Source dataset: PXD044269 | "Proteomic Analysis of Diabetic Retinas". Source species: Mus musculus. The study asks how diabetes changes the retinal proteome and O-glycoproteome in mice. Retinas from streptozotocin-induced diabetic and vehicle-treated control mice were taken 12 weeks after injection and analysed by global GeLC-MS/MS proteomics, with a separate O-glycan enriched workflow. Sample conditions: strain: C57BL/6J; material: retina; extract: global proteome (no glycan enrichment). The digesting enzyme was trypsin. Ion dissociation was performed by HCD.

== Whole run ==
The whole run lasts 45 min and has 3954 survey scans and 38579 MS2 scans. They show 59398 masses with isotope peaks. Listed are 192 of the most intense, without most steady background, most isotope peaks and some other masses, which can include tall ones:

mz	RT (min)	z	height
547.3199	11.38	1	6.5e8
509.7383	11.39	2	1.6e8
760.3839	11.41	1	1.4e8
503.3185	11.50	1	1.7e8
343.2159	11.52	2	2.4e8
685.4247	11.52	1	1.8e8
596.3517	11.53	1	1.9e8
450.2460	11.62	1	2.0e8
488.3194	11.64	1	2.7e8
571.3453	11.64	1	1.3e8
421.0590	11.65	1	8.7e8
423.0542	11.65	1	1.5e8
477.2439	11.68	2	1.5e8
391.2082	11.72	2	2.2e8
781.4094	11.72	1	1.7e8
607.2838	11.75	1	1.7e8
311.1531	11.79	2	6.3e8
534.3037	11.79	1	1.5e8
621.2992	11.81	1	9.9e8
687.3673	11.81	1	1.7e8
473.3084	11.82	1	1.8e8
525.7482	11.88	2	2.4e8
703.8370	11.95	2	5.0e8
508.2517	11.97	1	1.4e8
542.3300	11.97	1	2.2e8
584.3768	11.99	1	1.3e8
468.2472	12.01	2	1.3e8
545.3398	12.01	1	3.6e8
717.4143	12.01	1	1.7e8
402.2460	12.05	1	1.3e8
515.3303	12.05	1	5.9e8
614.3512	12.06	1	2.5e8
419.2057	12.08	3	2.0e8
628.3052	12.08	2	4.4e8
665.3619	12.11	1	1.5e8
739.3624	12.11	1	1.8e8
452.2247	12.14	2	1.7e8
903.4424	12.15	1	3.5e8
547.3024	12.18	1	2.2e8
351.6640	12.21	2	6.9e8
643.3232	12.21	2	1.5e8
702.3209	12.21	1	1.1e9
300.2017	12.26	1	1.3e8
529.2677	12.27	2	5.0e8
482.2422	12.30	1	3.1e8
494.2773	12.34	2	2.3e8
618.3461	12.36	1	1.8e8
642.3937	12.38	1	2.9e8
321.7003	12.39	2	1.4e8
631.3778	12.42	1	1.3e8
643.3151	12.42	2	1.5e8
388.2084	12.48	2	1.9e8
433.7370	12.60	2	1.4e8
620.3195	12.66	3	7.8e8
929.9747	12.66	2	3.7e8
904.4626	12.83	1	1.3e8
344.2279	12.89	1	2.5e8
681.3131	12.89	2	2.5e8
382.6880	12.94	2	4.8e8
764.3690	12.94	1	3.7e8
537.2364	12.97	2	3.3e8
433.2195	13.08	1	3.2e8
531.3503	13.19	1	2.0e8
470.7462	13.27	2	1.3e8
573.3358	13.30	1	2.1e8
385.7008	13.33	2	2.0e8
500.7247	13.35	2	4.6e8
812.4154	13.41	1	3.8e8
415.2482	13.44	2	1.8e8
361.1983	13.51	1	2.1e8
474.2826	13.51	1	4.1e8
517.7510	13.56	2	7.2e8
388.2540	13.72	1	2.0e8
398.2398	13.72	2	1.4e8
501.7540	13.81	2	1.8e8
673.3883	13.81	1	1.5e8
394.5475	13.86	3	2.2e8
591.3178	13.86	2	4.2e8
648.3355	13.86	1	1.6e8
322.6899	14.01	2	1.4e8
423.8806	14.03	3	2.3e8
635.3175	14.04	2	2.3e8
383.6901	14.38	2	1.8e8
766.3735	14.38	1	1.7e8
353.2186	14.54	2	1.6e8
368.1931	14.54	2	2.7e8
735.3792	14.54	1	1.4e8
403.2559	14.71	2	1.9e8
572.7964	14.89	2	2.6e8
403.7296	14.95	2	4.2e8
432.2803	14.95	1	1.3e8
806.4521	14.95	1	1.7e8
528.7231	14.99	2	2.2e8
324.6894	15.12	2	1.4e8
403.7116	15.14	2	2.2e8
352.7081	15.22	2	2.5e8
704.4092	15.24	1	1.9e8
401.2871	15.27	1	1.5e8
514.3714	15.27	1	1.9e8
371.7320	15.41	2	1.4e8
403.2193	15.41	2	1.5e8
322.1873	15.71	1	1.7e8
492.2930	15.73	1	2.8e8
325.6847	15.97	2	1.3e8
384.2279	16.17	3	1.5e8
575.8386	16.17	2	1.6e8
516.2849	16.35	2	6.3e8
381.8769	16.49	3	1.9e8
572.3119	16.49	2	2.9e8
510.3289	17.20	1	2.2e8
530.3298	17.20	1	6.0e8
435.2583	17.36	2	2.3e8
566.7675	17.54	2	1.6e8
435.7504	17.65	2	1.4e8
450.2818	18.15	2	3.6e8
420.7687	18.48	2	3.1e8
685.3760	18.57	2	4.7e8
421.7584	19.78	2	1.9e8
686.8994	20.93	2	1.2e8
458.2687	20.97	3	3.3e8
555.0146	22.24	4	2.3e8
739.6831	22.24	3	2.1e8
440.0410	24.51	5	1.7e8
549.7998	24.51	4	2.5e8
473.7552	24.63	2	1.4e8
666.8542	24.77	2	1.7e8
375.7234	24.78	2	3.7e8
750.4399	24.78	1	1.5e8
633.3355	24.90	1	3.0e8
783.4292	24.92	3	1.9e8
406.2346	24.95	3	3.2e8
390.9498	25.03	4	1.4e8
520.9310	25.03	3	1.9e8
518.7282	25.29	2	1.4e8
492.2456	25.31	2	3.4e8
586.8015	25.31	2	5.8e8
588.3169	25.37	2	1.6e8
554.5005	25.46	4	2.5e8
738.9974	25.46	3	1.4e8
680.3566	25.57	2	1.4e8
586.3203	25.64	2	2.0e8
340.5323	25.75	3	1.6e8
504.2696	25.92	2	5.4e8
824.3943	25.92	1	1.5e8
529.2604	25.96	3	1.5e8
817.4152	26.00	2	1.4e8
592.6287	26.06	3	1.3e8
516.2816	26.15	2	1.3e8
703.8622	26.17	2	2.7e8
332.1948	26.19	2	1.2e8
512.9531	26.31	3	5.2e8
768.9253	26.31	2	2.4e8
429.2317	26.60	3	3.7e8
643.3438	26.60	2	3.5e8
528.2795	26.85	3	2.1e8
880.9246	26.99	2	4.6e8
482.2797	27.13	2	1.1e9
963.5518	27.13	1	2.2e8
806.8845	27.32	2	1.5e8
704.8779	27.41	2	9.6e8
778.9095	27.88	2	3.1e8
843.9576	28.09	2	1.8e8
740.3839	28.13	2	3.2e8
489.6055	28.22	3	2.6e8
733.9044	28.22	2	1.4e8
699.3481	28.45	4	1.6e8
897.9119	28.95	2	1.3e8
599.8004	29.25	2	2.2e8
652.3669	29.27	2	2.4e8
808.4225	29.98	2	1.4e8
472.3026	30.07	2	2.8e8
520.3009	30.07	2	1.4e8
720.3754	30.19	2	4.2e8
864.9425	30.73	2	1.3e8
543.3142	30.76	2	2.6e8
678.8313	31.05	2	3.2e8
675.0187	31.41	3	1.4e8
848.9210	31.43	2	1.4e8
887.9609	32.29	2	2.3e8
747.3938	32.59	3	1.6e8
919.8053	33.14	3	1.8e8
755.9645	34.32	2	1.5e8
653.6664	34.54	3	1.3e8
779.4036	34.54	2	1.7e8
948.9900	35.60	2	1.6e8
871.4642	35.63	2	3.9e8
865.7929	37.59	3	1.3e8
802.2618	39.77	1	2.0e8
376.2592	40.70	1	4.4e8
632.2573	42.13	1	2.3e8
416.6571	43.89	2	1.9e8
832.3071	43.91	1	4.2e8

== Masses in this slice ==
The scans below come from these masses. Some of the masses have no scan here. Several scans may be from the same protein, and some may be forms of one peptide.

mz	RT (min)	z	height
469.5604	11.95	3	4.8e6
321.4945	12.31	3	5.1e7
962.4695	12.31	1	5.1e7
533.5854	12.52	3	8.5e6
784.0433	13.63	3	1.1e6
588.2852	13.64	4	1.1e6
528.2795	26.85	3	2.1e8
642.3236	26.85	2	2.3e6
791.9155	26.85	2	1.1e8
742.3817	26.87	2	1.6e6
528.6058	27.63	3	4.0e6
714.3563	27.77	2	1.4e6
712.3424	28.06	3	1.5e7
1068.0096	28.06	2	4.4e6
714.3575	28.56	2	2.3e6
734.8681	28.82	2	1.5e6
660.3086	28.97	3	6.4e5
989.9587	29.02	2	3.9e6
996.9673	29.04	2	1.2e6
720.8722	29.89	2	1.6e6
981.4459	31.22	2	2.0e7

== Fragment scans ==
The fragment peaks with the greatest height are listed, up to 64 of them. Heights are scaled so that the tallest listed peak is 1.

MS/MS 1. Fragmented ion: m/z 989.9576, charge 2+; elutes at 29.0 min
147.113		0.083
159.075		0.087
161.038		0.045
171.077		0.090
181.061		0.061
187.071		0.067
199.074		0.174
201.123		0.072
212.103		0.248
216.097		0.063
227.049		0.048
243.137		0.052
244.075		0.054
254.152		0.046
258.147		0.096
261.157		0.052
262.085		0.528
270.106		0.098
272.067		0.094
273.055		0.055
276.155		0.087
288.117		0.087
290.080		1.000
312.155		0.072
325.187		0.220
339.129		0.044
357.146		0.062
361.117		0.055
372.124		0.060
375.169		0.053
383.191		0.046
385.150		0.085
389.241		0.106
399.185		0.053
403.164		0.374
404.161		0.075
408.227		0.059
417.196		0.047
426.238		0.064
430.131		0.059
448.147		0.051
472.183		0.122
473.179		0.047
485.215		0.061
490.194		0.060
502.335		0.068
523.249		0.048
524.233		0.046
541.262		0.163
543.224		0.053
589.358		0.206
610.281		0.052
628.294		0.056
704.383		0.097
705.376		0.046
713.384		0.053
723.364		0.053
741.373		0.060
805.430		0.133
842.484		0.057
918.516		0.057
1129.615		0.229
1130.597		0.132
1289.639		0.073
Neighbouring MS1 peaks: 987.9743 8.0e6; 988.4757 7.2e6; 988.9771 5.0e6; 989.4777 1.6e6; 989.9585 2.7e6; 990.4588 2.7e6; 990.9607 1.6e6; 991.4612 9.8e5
Ions assigned: 147.11 [y1]; 159.08 [int(SA)]; 201.12 [int(LS)]; 212.10 [int(PN)]; 258.15 [y2-H2O]; 262.09 [a2]; 272.07 [b2-H2O]; 276.16 [y2]; 288.12 [int(SAE)]; 290.08 [b2]; 325.19 [int(PNL)]; 361.12 [int(AEC[Carbamidomethyl])]; 375.17 [a3]; 385.15 [b3-H2O]; 389.24 [y3]; 403.16 [b3]; 417.20 [int(LTDS)]; 448.15 [int(SAEC[Carbamidomethyl])]; 472.18 [b4-H2O]; 485.22 [int(C[Carbamidomethyl]PNL)]; 490.19 [b4]; 541.26 [int(PNLTD)]; 543.22 [b5-H2O]; 589.36 [y5]; 628.29 [int(PNLTDS)]; 704.38 [y6]; 805.43 [y7]; 918.52 [y8]; 1129.62 [y10]; 1289.64 [y11]
Matches: {"C[Carbamidomethyl]ELSAEC[Carbamidomethyl]PNLTDSLLEK": "99%"}

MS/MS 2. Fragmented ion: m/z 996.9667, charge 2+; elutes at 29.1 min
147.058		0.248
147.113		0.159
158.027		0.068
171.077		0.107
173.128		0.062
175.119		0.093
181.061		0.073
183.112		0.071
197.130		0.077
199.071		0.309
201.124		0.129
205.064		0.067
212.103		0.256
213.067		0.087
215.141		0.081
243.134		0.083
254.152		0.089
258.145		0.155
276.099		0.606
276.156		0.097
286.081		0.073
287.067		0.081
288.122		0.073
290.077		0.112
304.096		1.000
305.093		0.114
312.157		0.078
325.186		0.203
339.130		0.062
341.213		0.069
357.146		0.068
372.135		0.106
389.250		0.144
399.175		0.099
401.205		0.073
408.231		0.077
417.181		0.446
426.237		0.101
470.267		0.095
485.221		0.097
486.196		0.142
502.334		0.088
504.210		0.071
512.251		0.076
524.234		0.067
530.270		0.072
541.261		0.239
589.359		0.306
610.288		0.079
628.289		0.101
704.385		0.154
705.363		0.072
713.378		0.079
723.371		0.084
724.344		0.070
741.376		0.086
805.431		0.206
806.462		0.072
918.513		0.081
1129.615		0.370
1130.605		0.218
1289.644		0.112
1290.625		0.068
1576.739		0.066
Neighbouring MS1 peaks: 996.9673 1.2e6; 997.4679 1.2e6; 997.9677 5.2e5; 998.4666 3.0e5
Relative to scan 1, the neutral mass is about 14.02 Da heavier. Shared peaks include scan 1's y1, y2, y5, y6, y7, y8, y10 and y11. Shifted by that mass: that scan's b2 to 304.10, b3 to 417.18, b4 to 504.21.
Ions assigned: 147.11 [y1]; 173.13 [int(LS-CO)]; 183.11 [int(LS-H2O)]; 197.13 [int(LT-H2O)]; 201.12 [int(LS)]; 212.10 [int(PN)]; 215.14 [int(LT)]; 243.13 [int(LE)]; 258.15 [y2-H2O]; 276.10 [a2]; 276.16 [y2]; 286.08 [b2-H2O]; 304.10 [b2]; 325.19 [int(PNL)]; 372.14 [int(C[Carbamidomethyl]PN)]; 399.18 [b3-H2O]; 401.21 [int(LSAE)]; 417.18 [b3]; 426.24 [int(PNLT)]; 485.22 [int(C[Carbamidomethyl]PNL)]; 486.20 [b4-H2O]; 504.21 [b4]; 541.26 [int(PNLTD)]; 589.36 [y5]; 704.39 [y6]; 805.43 [y7]; 918.51 [y8]; 1129.62 [y10]; 1289.64 [y11]; 1576.74 [y14]
Matches: {"C[Carbamidomethyl]E[Methyl]LSAEC[Carbamidomethyl]PNLTDSLLEK": "90%"}

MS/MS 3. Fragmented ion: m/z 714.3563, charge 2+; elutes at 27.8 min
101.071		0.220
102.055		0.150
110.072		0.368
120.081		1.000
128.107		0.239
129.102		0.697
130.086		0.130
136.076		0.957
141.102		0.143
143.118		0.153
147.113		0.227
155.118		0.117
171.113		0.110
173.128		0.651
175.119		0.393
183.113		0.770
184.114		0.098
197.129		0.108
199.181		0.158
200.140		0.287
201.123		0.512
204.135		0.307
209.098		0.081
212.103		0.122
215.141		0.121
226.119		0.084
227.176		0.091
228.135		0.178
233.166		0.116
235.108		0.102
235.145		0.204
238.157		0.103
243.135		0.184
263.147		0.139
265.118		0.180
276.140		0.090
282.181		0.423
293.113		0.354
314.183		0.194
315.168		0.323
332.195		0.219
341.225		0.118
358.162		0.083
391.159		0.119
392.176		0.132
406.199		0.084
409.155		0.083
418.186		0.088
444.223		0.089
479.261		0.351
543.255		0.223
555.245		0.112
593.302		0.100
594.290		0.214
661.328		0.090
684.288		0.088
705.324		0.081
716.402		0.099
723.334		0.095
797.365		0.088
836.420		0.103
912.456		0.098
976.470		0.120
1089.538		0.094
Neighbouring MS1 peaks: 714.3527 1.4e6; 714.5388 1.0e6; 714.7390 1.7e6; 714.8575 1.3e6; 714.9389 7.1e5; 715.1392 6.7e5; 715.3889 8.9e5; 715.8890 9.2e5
Ions assigned: 101.07 [Imm-Q]; 102.06 [Imm-E]; 120.08 [Imm-F]; 129.10 [y1-H2O]; 130.09 [y1-NH3]; 136.08 [Imm-Y]; 147.11 [y1]; 173.13 [a2]; 183.11 [b2-H2O]; 201.12 [b2]; 204.14 [y2]; 215.14 [int(EL-CO)]; 243.14 [int(EL)]; 265.12 [int(YE-CO)]; 282.18 [b3-H2O]; 293.11 [int(YE)]; 314.18 [y3-H2O]; 315.17 [y3-NH3]; 332.20 [y3]; 358.16 [int(LEN[Deamidated])]; 391.16 [int(N[Deamidated]FQ)]; 406.20 [int(YEL)]; 479.26 [y4]; 594.29 [y5]; 705.32 [y6-H2O]; 723.33 [y6]; 836.42 [y7]
Matches: {"VTVYELEN[Deamidated]FQGK": "99%"}

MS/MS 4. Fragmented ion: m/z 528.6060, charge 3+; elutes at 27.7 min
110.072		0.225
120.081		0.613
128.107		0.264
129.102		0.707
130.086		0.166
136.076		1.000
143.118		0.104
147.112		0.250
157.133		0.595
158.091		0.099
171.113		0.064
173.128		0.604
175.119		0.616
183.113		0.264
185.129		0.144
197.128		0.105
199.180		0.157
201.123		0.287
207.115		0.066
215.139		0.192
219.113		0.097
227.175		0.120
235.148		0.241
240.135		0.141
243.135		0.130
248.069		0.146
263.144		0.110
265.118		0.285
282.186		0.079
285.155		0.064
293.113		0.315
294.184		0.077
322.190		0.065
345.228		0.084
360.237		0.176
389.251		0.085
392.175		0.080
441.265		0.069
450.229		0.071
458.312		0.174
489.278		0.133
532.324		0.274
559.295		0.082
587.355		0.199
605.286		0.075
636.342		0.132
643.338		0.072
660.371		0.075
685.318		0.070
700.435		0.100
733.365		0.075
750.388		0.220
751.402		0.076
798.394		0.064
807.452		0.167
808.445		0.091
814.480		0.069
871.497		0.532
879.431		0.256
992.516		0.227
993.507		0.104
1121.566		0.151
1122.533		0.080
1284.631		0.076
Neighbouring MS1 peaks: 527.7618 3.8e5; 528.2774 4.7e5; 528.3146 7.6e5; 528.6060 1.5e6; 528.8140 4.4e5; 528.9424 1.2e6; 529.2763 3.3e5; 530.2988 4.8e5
Against scan 3, this peptide measures about 156.10 Da heavier. Shared peaks include that scan's b2. Shifted by that mass: scan 3's y2 to 360.24 (y3 here), y5 to 750.39 (y6 here), y6 to 879.43 (y7 here), y7 to 992.52 (y8 here).
Ions assigned: 120.08 [Imm-F]; 136.08 [Imm-Y]; 158.09 [y1-NH3]; 173.13 [a2]; 175.12 [y1]; 183.11 [b2-H2O]; 201.12 [b2]; 360.24 [y3]; 489.28 [y4]; 636.34 [y5]; 733.37 [y6-NH3]; 750.39 [y6]; 879.43 [y7]; 992.52 [y8]; 1121.57 [y9]; 1284.63 [y10]
Matches: {"VTVYELENFQ[Deamidated]GKR": "99%"}

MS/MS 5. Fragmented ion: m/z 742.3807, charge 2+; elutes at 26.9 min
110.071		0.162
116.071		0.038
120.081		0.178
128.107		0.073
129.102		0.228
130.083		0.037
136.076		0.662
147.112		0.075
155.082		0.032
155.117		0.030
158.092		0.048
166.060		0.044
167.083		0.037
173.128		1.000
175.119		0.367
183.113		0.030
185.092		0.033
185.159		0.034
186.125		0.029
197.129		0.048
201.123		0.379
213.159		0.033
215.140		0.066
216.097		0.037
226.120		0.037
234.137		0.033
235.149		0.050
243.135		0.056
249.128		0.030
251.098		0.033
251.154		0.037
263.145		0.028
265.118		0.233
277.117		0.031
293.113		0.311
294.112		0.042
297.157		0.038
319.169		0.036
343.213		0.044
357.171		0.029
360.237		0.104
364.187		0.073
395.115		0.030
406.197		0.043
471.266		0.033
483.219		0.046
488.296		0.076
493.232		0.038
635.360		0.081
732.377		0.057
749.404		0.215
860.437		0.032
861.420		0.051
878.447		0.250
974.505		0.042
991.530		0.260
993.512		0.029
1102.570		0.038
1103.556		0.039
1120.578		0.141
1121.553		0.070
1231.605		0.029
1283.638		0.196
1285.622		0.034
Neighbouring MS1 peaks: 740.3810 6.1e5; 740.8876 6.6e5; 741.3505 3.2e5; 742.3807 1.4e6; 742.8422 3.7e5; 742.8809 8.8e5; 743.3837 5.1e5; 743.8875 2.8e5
Ions assigned: 120.08 [Imm-F]; 136.08 [Imm-Y]; 158.09 [y1-NH3]; 173.13 [a2]; 175.12 [y1]; 183.11 [b2-H2O]; 186.13 [int(GK)]; 201.12 [b2]; 215.14 [int(EL-CO)]; 243.14 [int(EL)]; 265.12 [int(YE-CO)]; 293.11 [int(YE)]; 343.21 [y3-NH3]; 360.24 [y3]; 364.19 [b3]; 406.20 [int(YEL)]; 471.27 [y4-NH3]; 488.30 [y4]; 493.23 [b4]; 635.36 [y5]; 732.38 [y6-NH3]; 749.40 [y6]; 860.44 [y7-H2O]; 861.42 [y7-NH3]; 878.45 [y7]; 974.51 [y8-NH3]; 991.53 [y8]; 1102.57 [y9-H2O]; 1103.56 [y9-NH3]; 1120.58 [y9]; 1283.64 [y10]
Matches: {"TVYELENFQGKR": "99%"}

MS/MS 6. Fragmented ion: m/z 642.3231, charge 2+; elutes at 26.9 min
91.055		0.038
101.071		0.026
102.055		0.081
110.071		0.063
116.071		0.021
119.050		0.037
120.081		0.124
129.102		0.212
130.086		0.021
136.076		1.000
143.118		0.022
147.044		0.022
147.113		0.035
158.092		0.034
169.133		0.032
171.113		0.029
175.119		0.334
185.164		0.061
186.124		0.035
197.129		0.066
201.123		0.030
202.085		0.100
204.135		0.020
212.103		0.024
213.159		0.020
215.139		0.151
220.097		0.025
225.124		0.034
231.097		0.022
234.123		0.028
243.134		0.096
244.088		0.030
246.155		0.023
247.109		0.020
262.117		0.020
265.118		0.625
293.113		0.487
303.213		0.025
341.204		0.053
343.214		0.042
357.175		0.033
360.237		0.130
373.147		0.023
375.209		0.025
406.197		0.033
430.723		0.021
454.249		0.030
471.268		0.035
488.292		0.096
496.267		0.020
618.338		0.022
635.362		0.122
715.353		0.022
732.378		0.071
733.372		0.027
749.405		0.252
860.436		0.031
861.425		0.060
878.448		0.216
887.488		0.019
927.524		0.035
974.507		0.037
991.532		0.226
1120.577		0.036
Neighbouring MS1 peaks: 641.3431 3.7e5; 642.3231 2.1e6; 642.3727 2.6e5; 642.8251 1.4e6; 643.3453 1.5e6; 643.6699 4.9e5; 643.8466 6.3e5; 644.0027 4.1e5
Against scan 5, the neutral mass is about 200.12 Da lighter. The two peak together, so the shorter may have broken off the longer in the ion source. Recurring here: scan 5's y1, y3, y4, y5, y6, y7, y8 and y9. Shifted by that mass: scan 5's b4 to 293.11 (b2 here).
Ions assigned: 101.07 [Imm-Q]; 102.06 [Imm-E]; 120.08 [Imm-F]; 136.08 [Imm-Y]; 158.09 [y1-NH3]; 175.12 [y1]; 186.12 [int(GK)]; 215.14 [int(EL-CO)]; 225.12 [int(EL-H2O)]; 234.12 [int(NF-CO)]; 243.13 [int(EL)]; 262.12 [int(NF)]; 265.12 [a2]; 293.11 [b2]; 303.21 [y2]; 357.18 [int(LEN)]; 360.24 [y3]; 375.21 [y6^2+]; 406.20 [b3]; 430.72 [y7-H2O^2+]; 471.27 [y4-NH3]; 488.29 [y4]; 496.27 [y8^2+]; 618.34 [y5-NH3]; 635.36 [y5]; 732.38 [y6-NH3]; 749.41 [y6]; 860.44 [y7-H2O]; 861.43 [y7-NH3]; 878.45 [y7]; 974.51 [y8-NH3]; 991.53 [y8]; 1120.58 [y9]
Matches: {"YELENFQGKR": "99%"}

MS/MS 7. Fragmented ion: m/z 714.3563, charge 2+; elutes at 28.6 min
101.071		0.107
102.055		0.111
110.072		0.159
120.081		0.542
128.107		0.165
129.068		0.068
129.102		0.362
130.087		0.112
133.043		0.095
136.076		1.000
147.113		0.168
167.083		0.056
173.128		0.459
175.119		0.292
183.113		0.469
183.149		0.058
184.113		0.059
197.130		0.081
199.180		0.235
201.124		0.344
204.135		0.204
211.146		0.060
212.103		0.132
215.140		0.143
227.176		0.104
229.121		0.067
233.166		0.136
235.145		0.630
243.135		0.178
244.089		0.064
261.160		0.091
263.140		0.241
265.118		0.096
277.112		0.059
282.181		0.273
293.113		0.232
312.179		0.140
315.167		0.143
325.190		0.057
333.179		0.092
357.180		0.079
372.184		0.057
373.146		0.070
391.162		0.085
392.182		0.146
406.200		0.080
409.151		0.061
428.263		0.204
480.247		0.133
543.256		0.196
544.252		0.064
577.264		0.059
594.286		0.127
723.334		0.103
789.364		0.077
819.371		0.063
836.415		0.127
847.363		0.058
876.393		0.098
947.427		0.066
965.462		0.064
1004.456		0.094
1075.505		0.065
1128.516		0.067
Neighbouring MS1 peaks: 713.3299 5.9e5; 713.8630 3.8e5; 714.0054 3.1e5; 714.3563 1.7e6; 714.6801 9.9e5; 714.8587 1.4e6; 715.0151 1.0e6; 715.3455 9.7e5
The same precursor as scan 3. A modification may sit on another residue here, which would move the fragments between the two sites. Shared peaks include that scan's b2, y1, y2, y5, y6 and y7.
Ions assigned: 102.06 [Imm-E]; 120.08 [Imm-F]; 129.10 [y1-H2O]; 130.09 [y1-NH3]; 136.08 [Imm-Y]; 147.11 [y1]; 173.13 [a2]; 183.11 [b2-H2O]; 201.12 [b2]; 204.14 [y2]; 215.14 [int(EL-CO)]; 235.15 [int(VY-CO)]; 243.14 [int(EL)]; 263.14 [int(VY)]; 265.12 [int(YE-CO)]; 282.18 [b3-H2O]; 293.11 [int(YE)]; 315.17 [y3-H2O]; 333.18 [y3]; 357.18 [int(LEN)]; 391.16 [int(ENF)]; 392.18 [int(VYE)]; 406.20 [int(YEL)]; 480.25 [y4]; 577.26 [y5-NH3]; 594.29 [y5]; 723.33 [y6]; 836.42 [y7]; 965.46 [y8]; 1128.52 [y9]
Matches: {"VTVYELENFQ[Deamidated]GK": "99%"}

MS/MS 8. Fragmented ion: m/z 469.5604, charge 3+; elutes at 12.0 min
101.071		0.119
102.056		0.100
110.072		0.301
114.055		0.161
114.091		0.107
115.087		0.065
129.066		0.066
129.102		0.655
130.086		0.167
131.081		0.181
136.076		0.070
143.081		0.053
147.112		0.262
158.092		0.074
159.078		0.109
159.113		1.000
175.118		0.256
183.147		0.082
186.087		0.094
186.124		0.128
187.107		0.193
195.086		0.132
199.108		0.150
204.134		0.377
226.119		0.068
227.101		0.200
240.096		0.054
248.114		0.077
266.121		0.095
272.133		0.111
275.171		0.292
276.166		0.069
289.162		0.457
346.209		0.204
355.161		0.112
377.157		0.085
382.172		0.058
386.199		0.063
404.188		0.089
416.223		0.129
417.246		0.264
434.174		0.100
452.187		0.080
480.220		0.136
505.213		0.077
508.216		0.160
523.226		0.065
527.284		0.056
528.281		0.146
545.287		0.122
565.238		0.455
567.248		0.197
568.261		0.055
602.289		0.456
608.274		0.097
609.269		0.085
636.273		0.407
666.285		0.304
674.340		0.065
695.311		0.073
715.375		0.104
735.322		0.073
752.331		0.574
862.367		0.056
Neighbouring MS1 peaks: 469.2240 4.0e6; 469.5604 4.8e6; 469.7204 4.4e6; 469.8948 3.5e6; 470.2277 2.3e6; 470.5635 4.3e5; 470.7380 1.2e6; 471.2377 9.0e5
Ions assigned: 101.07 [Imm-Q]; 102.06 [Imm-E]; 110.07 [Imm-H]; 114.06 [b1]; 129.10 [y1-H2O]; 130.09 [y1-NH3]; 147.11 [y1]; 186.12 [y2-H2O]; 187.11 [y2-NH3]; 204.13 [y2]; 226.12 [int(GAP)]; 275.17 [y3]; 346.21 [y4]; 355.16 [int(PEQ)]; 386.20 [y8^2+]; 417.25 [y5]; 452.19 [int(EQHG)]; 480.22 [a4]; 508.22 [b4]; 528.28 [y6-NH3]; 565.24 [b5]; 608.27 [a6]; 636.27 [b6]; 674.34 [y7]; 862.37 [b8]
Matches: {"[Acetyl]-AEQHGAPEQAAAGK": "99%"}

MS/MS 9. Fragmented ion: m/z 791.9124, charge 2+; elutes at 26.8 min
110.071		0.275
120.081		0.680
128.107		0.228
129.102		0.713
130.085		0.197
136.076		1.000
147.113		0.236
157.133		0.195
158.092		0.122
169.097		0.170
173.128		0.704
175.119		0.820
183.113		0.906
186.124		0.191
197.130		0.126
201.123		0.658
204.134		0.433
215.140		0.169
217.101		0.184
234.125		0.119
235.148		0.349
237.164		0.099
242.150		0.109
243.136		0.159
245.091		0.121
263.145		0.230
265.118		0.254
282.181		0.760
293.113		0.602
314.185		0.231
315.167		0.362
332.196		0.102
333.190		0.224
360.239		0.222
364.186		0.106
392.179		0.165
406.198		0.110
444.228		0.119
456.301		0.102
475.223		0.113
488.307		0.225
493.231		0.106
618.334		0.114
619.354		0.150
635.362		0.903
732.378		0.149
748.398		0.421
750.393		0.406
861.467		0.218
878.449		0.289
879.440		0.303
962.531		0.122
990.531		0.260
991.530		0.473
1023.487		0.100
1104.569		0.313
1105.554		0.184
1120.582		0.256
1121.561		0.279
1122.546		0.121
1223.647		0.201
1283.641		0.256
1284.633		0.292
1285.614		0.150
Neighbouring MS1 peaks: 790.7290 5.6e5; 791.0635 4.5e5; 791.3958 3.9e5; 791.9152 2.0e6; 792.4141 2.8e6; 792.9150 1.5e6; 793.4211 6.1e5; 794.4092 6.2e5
Relative to scan 4, the neutral mass is about 0.99 Da lighter. The peaks in common include scan 4's b2, y1 and y3. Moved by the same mass: scan 4's y5 to 635.36, y7 to 878.45, y8 to 991.53, y9 to 1120.58, y10 to 1283.64.
Ions assigned: 120.08 [Imm-F]; 136.08 [Imm-Y]; 158.09 [y1-NH3]; 173.13 [a2]; 175.12 [y1]; 183.11 [b2-H2O]; 186.12 [int(GK)]; 201.12 [b2]; 215.14 [int(EL-CO)]; 243.14 [int(EL)]; 265.12 [int(YE-CO)]; 282.18 [b3-H2O]; 293.11 [int(YE)]; 314.19 [int(QGK)]; 360.24 [y3]; 364.19 [int(TVY)]; 392.18 [int(VYE)]; 406.20 [int(YEL)]; 493.23 [int(TVYE)]; 618.33 [y5-NH3]; 635.36 [y5]; 732.38 [y6-NH3]; 878.45 [y7]; 991.53 [y8]; 1120.58 [y9]; 1283.64 [y10]
Matches: {"VTVYELENFQGKR": "99%"}

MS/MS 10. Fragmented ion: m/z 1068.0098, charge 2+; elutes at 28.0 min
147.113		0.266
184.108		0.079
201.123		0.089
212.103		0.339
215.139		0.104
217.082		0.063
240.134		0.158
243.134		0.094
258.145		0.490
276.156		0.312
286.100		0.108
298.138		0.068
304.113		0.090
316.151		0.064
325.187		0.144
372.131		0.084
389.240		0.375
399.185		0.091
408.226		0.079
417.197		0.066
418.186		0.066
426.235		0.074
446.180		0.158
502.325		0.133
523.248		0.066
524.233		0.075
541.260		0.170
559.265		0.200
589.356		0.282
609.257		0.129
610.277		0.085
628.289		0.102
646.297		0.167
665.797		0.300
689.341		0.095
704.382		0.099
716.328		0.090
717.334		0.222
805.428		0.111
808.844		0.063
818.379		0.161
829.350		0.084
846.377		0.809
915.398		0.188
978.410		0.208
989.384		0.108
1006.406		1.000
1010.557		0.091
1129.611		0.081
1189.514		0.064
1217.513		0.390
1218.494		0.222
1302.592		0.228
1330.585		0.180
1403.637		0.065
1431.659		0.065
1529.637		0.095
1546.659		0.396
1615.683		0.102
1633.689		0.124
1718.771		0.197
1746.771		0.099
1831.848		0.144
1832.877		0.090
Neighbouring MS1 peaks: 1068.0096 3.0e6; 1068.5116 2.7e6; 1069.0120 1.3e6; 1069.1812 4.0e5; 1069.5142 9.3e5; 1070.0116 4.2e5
Relative to scan 1, this peptide measures about 156.10 Da heavier. Recurring here: scan 1's y1, y2, y3, y5, y6, y7 and y10. Shifted by that mass: that scan's b2 to 446.18 (b3 here), b3 to 559.27 (b4 here), b4 to 646.30 (b5 here).
Ions assigned: 147.11 [y1]; 184.11 [int(PN-CO)]; 201.12 [int(LS)]; 212.10 [int(PN)]; 215.14 [int(LT)]; 217.08 [int(TD)]; 243.13 [int(EL)]; 258.15 [y2-H2O]; 276.16 [y2]; 298.14 [int(DSL-H2O)]; 304.11 [int(TDS)]; 316.15 [int(DSL)]; 325.19 [int(PNL)]; 372.13 [int(C[Carbamidomethyl]PN)]; 389.24 [y3]; 417.20 [int(LTDS)]; 418.19 [a3]; 426.24 [int(PNLT)]; 446.18 [b3]; 502.33 [y4]; 541.26 [b4-H2O]; 559.27 [b4]; 589.36 [y5]; 609.26 [b10^2+]; 628.29 [b5-H2O]; 646.30 [b5]; 665.80 [b11^2+]; 689.34 [a6]; 704.38 [y6]; 716.33 [b12^2+]; 717.33 [b6]; 805.43 [y7]; 808.84 [b14-NH3^2+]; 818.38 [a7]; 829.35 [b7-NH3]; 846.38 [b7]; 978.41 [a8]; 989.38 [b8-NH3]; 1006.41 [b8]; 1129.61 [y10]; 1189.51 [a10]; 1217.51 [b10]; 1302.59 [a11]; 1330.59 [b11]; 1529.64 [b13-NH3]; 1546.66 [b13]; 1615.68 [b14-H2O]; 1633.69 [b14]; 1718.77 [a15]; 1746.77 [b15]
Matches: {"RC[Carbamidomethyl]ELSAEC[Carbamidomethyl]PNLTDSLLEK": "99%"}

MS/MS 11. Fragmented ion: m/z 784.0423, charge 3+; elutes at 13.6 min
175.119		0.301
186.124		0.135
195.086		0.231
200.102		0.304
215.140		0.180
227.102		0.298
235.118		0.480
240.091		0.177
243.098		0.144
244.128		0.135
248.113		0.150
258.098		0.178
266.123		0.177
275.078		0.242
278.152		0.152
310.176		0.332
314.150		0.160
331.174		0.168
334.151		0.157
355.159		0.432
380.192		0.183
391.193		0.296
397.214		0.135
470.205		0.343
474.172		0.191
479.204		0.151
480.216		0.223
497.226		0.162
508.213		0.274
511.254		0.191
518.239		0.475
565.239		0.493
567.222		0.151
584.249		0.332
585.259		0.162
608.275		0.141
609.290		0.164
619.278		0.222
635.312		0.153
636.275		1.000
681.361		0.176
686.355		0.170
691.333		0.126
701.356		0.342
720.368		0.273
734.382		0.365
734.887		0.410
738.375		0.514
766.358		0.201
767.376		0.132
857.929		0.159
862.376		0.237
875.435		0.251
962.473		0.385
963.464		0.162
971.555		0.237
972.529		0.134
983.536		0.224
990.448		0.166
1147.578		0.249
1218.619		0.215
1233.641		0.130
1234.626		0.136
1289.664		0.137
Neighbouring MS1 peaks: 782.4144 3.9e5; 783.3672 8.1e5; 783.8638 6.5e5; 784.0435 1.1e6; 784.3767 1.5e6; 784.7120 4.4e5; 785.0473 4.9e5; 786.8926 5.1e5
Compared with scan 8, this peptide measures about 943.45 Da heavier. Recurring here: scan 8's b4, b5, b6 and b8. Moved by the same mass, divided by the ion's charge: that scan's y2 to 1147.58 (y12 here), y3 to 1218.62 (y13 here), y4 to 1289.66 (y14 here), y8^2+ to 857.93 (y18^2+ here).
Ions assigned: 200.10 [int(AAG)]; 243.10 [b2]; 266.12 [int(HGA)]; 310.18 [y2]; 355.16 [int(PEQ)]; 397.21 [y3]; 508.21 [b4]; 511.25 [y5]; 565.24 [b5]; 636.28 [b6]; 681.36 [y7]; 720.37 [y8-H2O]; 738.38 [y8]; 857.93 [y18^2+]; 862.38 [b8]; 875.44 [y9]; 962.47 [y10]; 1147.58 [y12]; 1218.62 [y13]; 1289.66 [y14]
Matches: {"[Acetyl]-AEQHGAPEQAAAGKSHGGLGGSYK": "99%"}

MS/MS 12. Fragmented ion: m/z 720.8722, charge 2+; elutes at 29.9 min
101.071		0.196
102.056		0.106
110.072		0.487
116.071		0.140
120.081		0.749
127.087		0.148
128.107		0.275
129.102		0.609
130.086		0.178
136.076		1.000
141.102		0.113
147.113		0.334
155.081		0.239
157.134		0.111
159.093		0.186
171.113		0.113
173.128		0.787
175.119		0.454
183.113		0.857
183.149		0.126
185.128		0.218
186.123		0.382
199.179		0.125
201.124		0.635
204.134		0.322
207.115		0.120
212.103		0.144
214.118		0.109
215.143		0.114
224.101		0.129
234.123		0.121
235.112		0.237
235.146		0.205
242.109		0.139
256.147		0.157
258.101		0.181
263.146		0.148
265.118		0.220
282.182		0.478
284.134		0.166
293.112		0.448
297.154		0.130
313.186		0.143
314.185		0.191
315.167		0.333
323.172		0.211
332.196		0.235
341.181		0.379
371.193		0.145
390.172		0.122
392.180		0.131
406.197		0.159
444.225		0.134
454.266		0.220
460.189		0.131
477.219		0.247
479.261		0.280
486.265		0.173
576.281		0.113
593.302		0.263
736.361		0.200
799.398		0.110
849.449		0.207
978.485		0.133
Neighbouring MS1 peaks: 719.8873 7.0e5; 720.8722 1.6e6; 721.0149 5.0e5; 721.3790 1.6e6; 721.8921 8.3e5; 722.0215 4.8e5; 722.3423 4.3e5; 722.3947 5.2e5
Compared with scan 3, the neutral mass is about 13.03 Da heavier. Recurring here: scan 3's b2, y1, y2, y3 and y4. Shifted by that mass: scan 3's y6 to 736.36, y7 to 849.45.
Ions assigned: 101.07 [Imm-Q]; 102.06 [Imm-E]; 120.08 [Imm-F]; 129.10 [y1-H2O]; 130.09 [y1-NH3]; 136.08 [Imm-Y]; 147.11 [y1]; 173.13 [a2]; 183.11 [b2-H2O]; 186.12 [y2-H2O]; 201.12 [b2]; 204.13 [y2]; 265.12 [int(YE-CO)]; 282.18 [b3-H2O]; 293.11 [int(YE)]; 315.17 [y3-NH3]; 332.20 [y3]; 371.19 [int(LE[Methyl]N)]; 392.18 [int(VYE)]; 406.20 [int(YEL)]; 479.26 [y4]; 576.28 [y5-NH3]; 593.30 [y5]; 736.36 [y6]; 849.45 [y7]; 978.49 [y8]
Matches: {"VTVYELE[Methyl]NFQGK": "90%"}

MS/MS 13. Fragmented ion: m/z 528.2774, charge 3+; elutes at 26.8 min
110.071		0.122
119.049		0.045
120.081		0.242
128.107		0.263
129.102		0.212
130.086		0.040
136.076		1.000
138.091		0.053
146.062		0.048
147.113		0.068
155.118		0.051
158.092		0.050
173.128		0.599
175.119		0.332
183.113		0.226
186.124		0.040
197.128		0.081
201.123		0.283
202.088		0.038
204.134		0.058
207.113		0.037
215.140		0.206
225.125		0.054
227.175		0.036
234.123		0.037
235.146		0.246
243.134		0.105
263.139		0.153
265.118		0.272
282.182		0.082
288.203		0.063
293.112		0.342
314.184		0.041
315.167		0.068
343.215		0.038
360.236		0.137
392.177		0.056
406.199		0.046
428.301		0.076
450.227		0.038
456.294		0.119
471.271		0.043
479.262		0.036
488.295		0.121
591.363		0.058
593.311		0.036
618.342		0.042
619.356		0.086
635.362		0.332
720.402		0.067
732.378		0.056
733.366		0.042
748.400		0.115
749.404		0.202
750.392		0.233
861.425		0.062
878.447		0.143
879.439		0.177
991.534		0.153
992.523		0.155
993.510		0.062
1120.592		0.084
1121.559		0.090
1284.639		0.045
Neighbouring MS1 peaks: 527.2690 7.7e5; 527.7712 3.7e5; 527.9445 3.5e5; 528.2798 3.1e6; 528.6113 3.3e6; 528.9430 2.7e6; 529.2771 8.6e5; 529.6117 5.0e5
Same neutral mass as scan 9, at another charge and at about the same time. Recurring here: that scan's b2, y1, y3, y5, y7 and y8.
Ions assigned: 120.08 [Imm-F]; 136.08 [Imm-Y]; 158.09 [y1-NH3]; 173.13 [a2]; 175.12 [y1]; 183.11 [b2-H2O]; 186.12 [int(GK)]; 201.12 [b2]; 215.14 [int(EL-CO)]; 225.13 [int(EL-H2O)]; 235.15 [int(VY-CO)]; 243.13 [int(EL)]; 263.14 [int(VY)]; 265.12 [int(YE-CO)]; 282.18 [b3-H2O]; 293.11 [int(YE)]; 314.18 [int(QGK)]; 360.24 [y3]; 406.20 [int(YEL)]; 471.27 [y4-NH3]; 488.30 [y4]; 618.34 [y5-NH3]; 635.36 [y5]; 732.38 [y6-NH3]; 749.40 [y6]; 861.43 [y7-NH3]; 878.45 [y7]; 991.53 [y8]
Matches: {"VTVYELENFQGKR": "99%"}

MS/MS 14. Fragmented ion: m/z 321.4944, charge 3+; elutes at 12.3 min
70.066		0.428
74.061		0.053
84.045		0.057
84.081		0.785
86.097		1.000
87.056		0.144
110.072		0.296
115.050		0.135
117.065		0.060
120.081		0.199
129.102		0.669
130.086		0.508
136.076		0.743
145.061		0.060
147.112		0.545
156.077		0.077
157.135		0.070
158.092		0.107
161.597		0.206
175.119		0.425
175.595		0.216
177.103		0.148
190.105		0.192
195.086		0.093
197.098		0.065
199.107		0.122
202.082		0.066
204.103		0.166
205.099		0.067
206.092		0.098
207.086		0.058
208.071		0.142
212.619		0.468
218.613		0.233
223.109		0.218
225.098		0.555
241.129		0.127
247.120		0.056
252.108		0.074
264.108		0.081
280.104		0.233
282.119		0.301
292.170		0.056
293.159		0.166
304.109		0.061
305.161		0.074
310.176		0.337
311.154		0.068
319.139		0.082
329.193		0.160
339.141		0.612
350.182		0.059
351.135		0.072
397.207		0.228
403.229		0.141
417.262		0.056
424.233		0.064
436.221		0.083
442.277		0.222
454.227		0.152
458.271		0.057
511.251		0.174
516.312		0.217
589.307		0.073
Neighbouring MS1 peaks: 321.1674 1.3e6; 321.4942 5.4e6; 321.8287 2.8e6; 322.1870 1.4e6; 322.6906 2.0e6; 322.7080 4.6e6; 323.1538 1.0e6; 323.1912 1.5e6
Relative to scan 11, the neutral mass is about 1387.64 Da lighter. The peaks in common include that scan's y2, y3 and y5.
Ions assigned: 74.06 [y1^2+]; 84.08 [Imm-K-NH3]; 86.10 [Imm-L/I]; 87.06 [int(GG-CO)]; 110.07 [Imm-H]; 115.05 [int(GG)]; 117.07 [int(GS-CO)]; 129.10 [y1-H2O]; 130.09 [y1-NH3]; 136.08 [Imm-Y]; 145.06 [int(GS)]; 147.11 [y1]; 195.09 [int(HG)]; 199.11 [y3^2+]; 202.08 [int(GGS)]; 207.09 [b2-H2O]; 218.61 [y4-H2O^2+]; 225.10 [b2]; 247.12 [y5-H2O^2+]; 252.11 [int(HGG)]; 264.11 [b3-H2O]; 282.12 [b3]; 310.18 [y2]; 339.14 [b4]; 397.21 [y3]; 436.22 [y4-H2O]; 454.23 [y4]; 511.25 [y5]
Matches: {"SHGGLGGSYK": "99%"}

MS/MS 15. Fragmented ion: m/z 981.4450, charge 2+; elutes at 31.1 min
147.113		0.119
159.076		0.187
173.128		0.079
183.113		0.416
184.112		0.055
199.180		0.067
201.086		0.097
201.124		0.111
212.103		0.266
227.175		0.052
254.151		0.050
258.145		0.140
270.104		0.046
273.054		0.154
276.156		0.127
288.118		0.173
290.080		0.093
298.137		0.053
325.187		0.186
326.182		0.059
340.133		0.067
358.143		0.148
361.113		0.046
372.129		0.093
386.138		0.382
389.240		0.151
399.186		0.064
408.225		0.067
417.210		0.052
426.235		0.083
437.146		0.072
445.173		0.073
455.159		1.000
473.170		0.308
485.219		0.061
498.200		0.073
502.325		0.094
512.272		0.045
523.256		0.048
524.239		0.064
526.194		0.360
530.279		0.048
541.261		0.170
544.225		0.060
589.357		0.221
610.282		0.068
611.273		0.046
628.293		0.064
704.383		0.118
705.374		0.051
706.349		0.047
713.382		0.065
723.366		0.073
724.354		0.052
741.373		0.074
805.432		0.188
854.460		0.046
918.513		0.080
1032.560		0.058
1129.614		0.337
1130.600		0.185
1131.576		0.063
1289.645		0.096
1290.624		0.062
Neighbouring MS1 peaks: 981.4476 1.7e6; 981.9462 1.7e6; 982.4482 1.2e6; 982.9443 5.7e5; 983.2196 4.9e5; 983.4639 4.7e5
Against scan 1, the neutral mass is about 17.03 Da lighter. The peaks in common include scan 1's y2, y3, y5, y6, y7, y8, y10 and y11. Moved by the same mass: scan 1's b2 to 273.05, b3 to 386.14, b4 to 473.17.
Ions assigned: 147.11 [y1]; 159.08 [int(SA)]; 173.13 [int(LS-CO)]; 183.11 [int(LS-H2O)]; 199.18 [int(LL-CO)]; 201.09 [int(AE)]; 201.12 [int(LS)]; 212.10 [int(PN)]; 227.18 [int(LL)]; 258.15 [y2-H2O]; 273.05 [b2]; 276.16 [y2]; 288.12 [int(SAE)]; 290.08 [int(EC[Carbamidomethyl])]; 325.19 [int(PNL)]; 358.14 [a3]; 386.14 [b3]; 389.24 [y3]; 426.24 [int(PNLT)]; 445.17 [a4]; 455.16 [b4-H2O]; 473.17 [b4]; 485.22 [int(C[Carbamidomethyl]PNL)]; 502.33 [y4]; 526.19 [b5-H2O]; 541.26 [int(PNLTD)]; 589.36 [y5]; 628.29 [int(PNLTDS)]; 704.38 [y6]; 805.43 [y7]; 918.51 [y8]; 1032.56 [y9]; 1129.61 [y10]; 1289.65 [y11]
Matches: {"C[Pyro-carbamidomethyl]ELSAEC[Carbamidomethyl]PNLTDSLLEK": "75%"}

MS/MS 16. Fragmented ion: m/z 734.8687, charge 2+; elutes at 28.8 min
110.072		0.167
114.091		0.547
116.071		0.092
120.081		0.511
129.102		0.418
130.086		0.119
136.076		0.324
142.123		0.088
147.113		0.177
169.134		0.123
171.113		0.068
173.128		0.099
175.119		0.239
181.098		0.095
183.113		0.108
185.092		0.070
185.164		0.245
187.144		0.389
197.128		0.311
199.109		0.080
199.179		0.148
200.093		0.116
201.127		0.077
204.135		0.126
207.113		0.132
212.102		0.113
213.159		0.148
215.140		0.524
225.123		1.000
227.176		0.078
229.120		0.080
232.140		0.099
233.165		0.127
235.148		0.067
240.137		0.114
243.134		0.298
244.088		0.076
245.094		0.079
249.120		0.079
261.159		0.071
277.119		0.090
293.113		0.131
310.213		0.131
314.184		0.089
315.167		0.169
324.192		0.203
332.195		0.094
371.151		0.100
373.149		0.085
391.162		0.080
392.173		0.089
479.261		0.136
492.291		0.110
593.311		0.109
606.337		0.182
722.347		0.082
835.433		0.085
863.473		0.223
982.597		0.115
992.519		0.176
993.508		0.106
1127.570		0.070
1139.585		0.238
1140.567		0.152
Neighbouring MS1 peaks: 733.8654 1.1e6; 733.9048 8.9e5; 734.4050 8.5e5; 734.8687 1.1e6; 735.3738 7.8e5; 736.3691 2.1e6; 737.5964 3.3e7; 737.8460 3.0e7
Relative to scan 12, this peptide measures about 27.99 Da heavier. Shared peaks include that scan's y1, y2, y3, y4 and y5.
Ions assigned: 114.09 [a1]; 120.08 [Imm-F]; 129.10 [y1-H2O]; 130.09 [y1-NH3]; 136.08 [Imm-Y]; 147.11 [y1]; 204.14 [y2]; 215.14 [a2]; 225.12 [b2-H2O]; 243.13 [b2]; 293.11 [int(YE)]; 314.18 [y3-H2O]; 315.17 [y3-NH3]; 324.19 [b3-H2O]; 332.20 [y3]; 373.15 [int(ENF-H2O)]; 391.16 [int(ENF)]; 479.26 [y4]; 593.31 [y5]; 722.35 [y6]; 835.43 [y7]
Matches: {"[Acetyl]-VTVYELENFQGK": "85%"}

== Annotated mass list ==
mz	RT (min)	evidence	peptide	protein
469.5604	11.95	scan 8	[Acetyl]-AEQHGAPEQAAAGK	Crybb3
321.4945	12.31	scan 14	SHGGLGGSYK	Crybb3
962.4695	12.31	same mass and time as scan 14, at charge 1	SHGGLGGSYK	Crybb3
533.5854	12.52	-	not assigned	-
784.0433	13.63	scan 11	[Acetyl]-AEQHGAPEQAAAGKSHGGLGGSYK	Crybb3
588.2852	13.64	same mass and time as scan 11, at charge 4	[Acetyl]-AEQHGAPEQAAAGKSHGGLGGSYK	Crybb3
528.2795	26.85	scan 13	VTVYELENFQGKR	Crybb3
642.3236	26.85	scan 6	YELENFQGKR	Crybb3
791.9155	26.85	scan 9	VTVYELENFQGKR	Crybb3
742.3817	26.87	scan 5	TVYELENFQGKR	Crybb3
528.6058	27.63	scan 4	VTVYELENFQ[Deamidated]GKR	Crybb3
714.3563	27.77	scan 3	VTVYELEN[Deamidated]FQGK	Crybb3
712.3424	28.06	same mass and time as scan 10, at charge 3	RC[Carbamidomethyl]ELSAEC[Carbamidomethyl]PNLTDSLLEK	Crybb3
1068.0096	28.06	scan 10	RC[Carbamidomethyl]ELSAEC[Carbamidomethyl]PNLTDSLLEK	Crybb3
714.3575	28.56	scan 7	VTVYELENFQ[Deamidated]GK	Crybb3
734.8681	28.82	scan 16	[Acetyl]-VTVYELENFQGK	Crybb3
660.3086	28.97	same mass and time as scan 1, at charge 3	C[Carbamidomethyl]ELSAEC[Carbamidomethyl]PNLTDSLLEK	Crybb3
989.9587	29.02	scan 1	C[Carbamidomethyl]ELSAEC[Carbamidomethyl]PNLTDSLLEK	Crybb3
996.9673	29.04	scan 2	C[Carbamidomethyl]E[Methyl]LSAEC[Carbamidomethyl]PNLTDSLLEK	Crybb3
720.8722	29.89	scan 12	VTVYELE[Methyl]NFQGK	Crybb3
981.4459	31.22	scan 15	C[Pyro-carbamidomethyl]ELSAEC[Carbamidomethyl]PNLTDSLLEK (uncertain)	Crybb3, if the peptide is right

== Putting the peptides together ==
- Scans 1, 2, 3, 4, 5, 6, 7, 8, 9, 10, 11, 12, 13, 14 and 16: 9 peptides of Beta-crystallin B3 (Crybb3, Q9JJU9). These scans cover residues 2-55 of its 211 residues. Scan 15 may belong here too.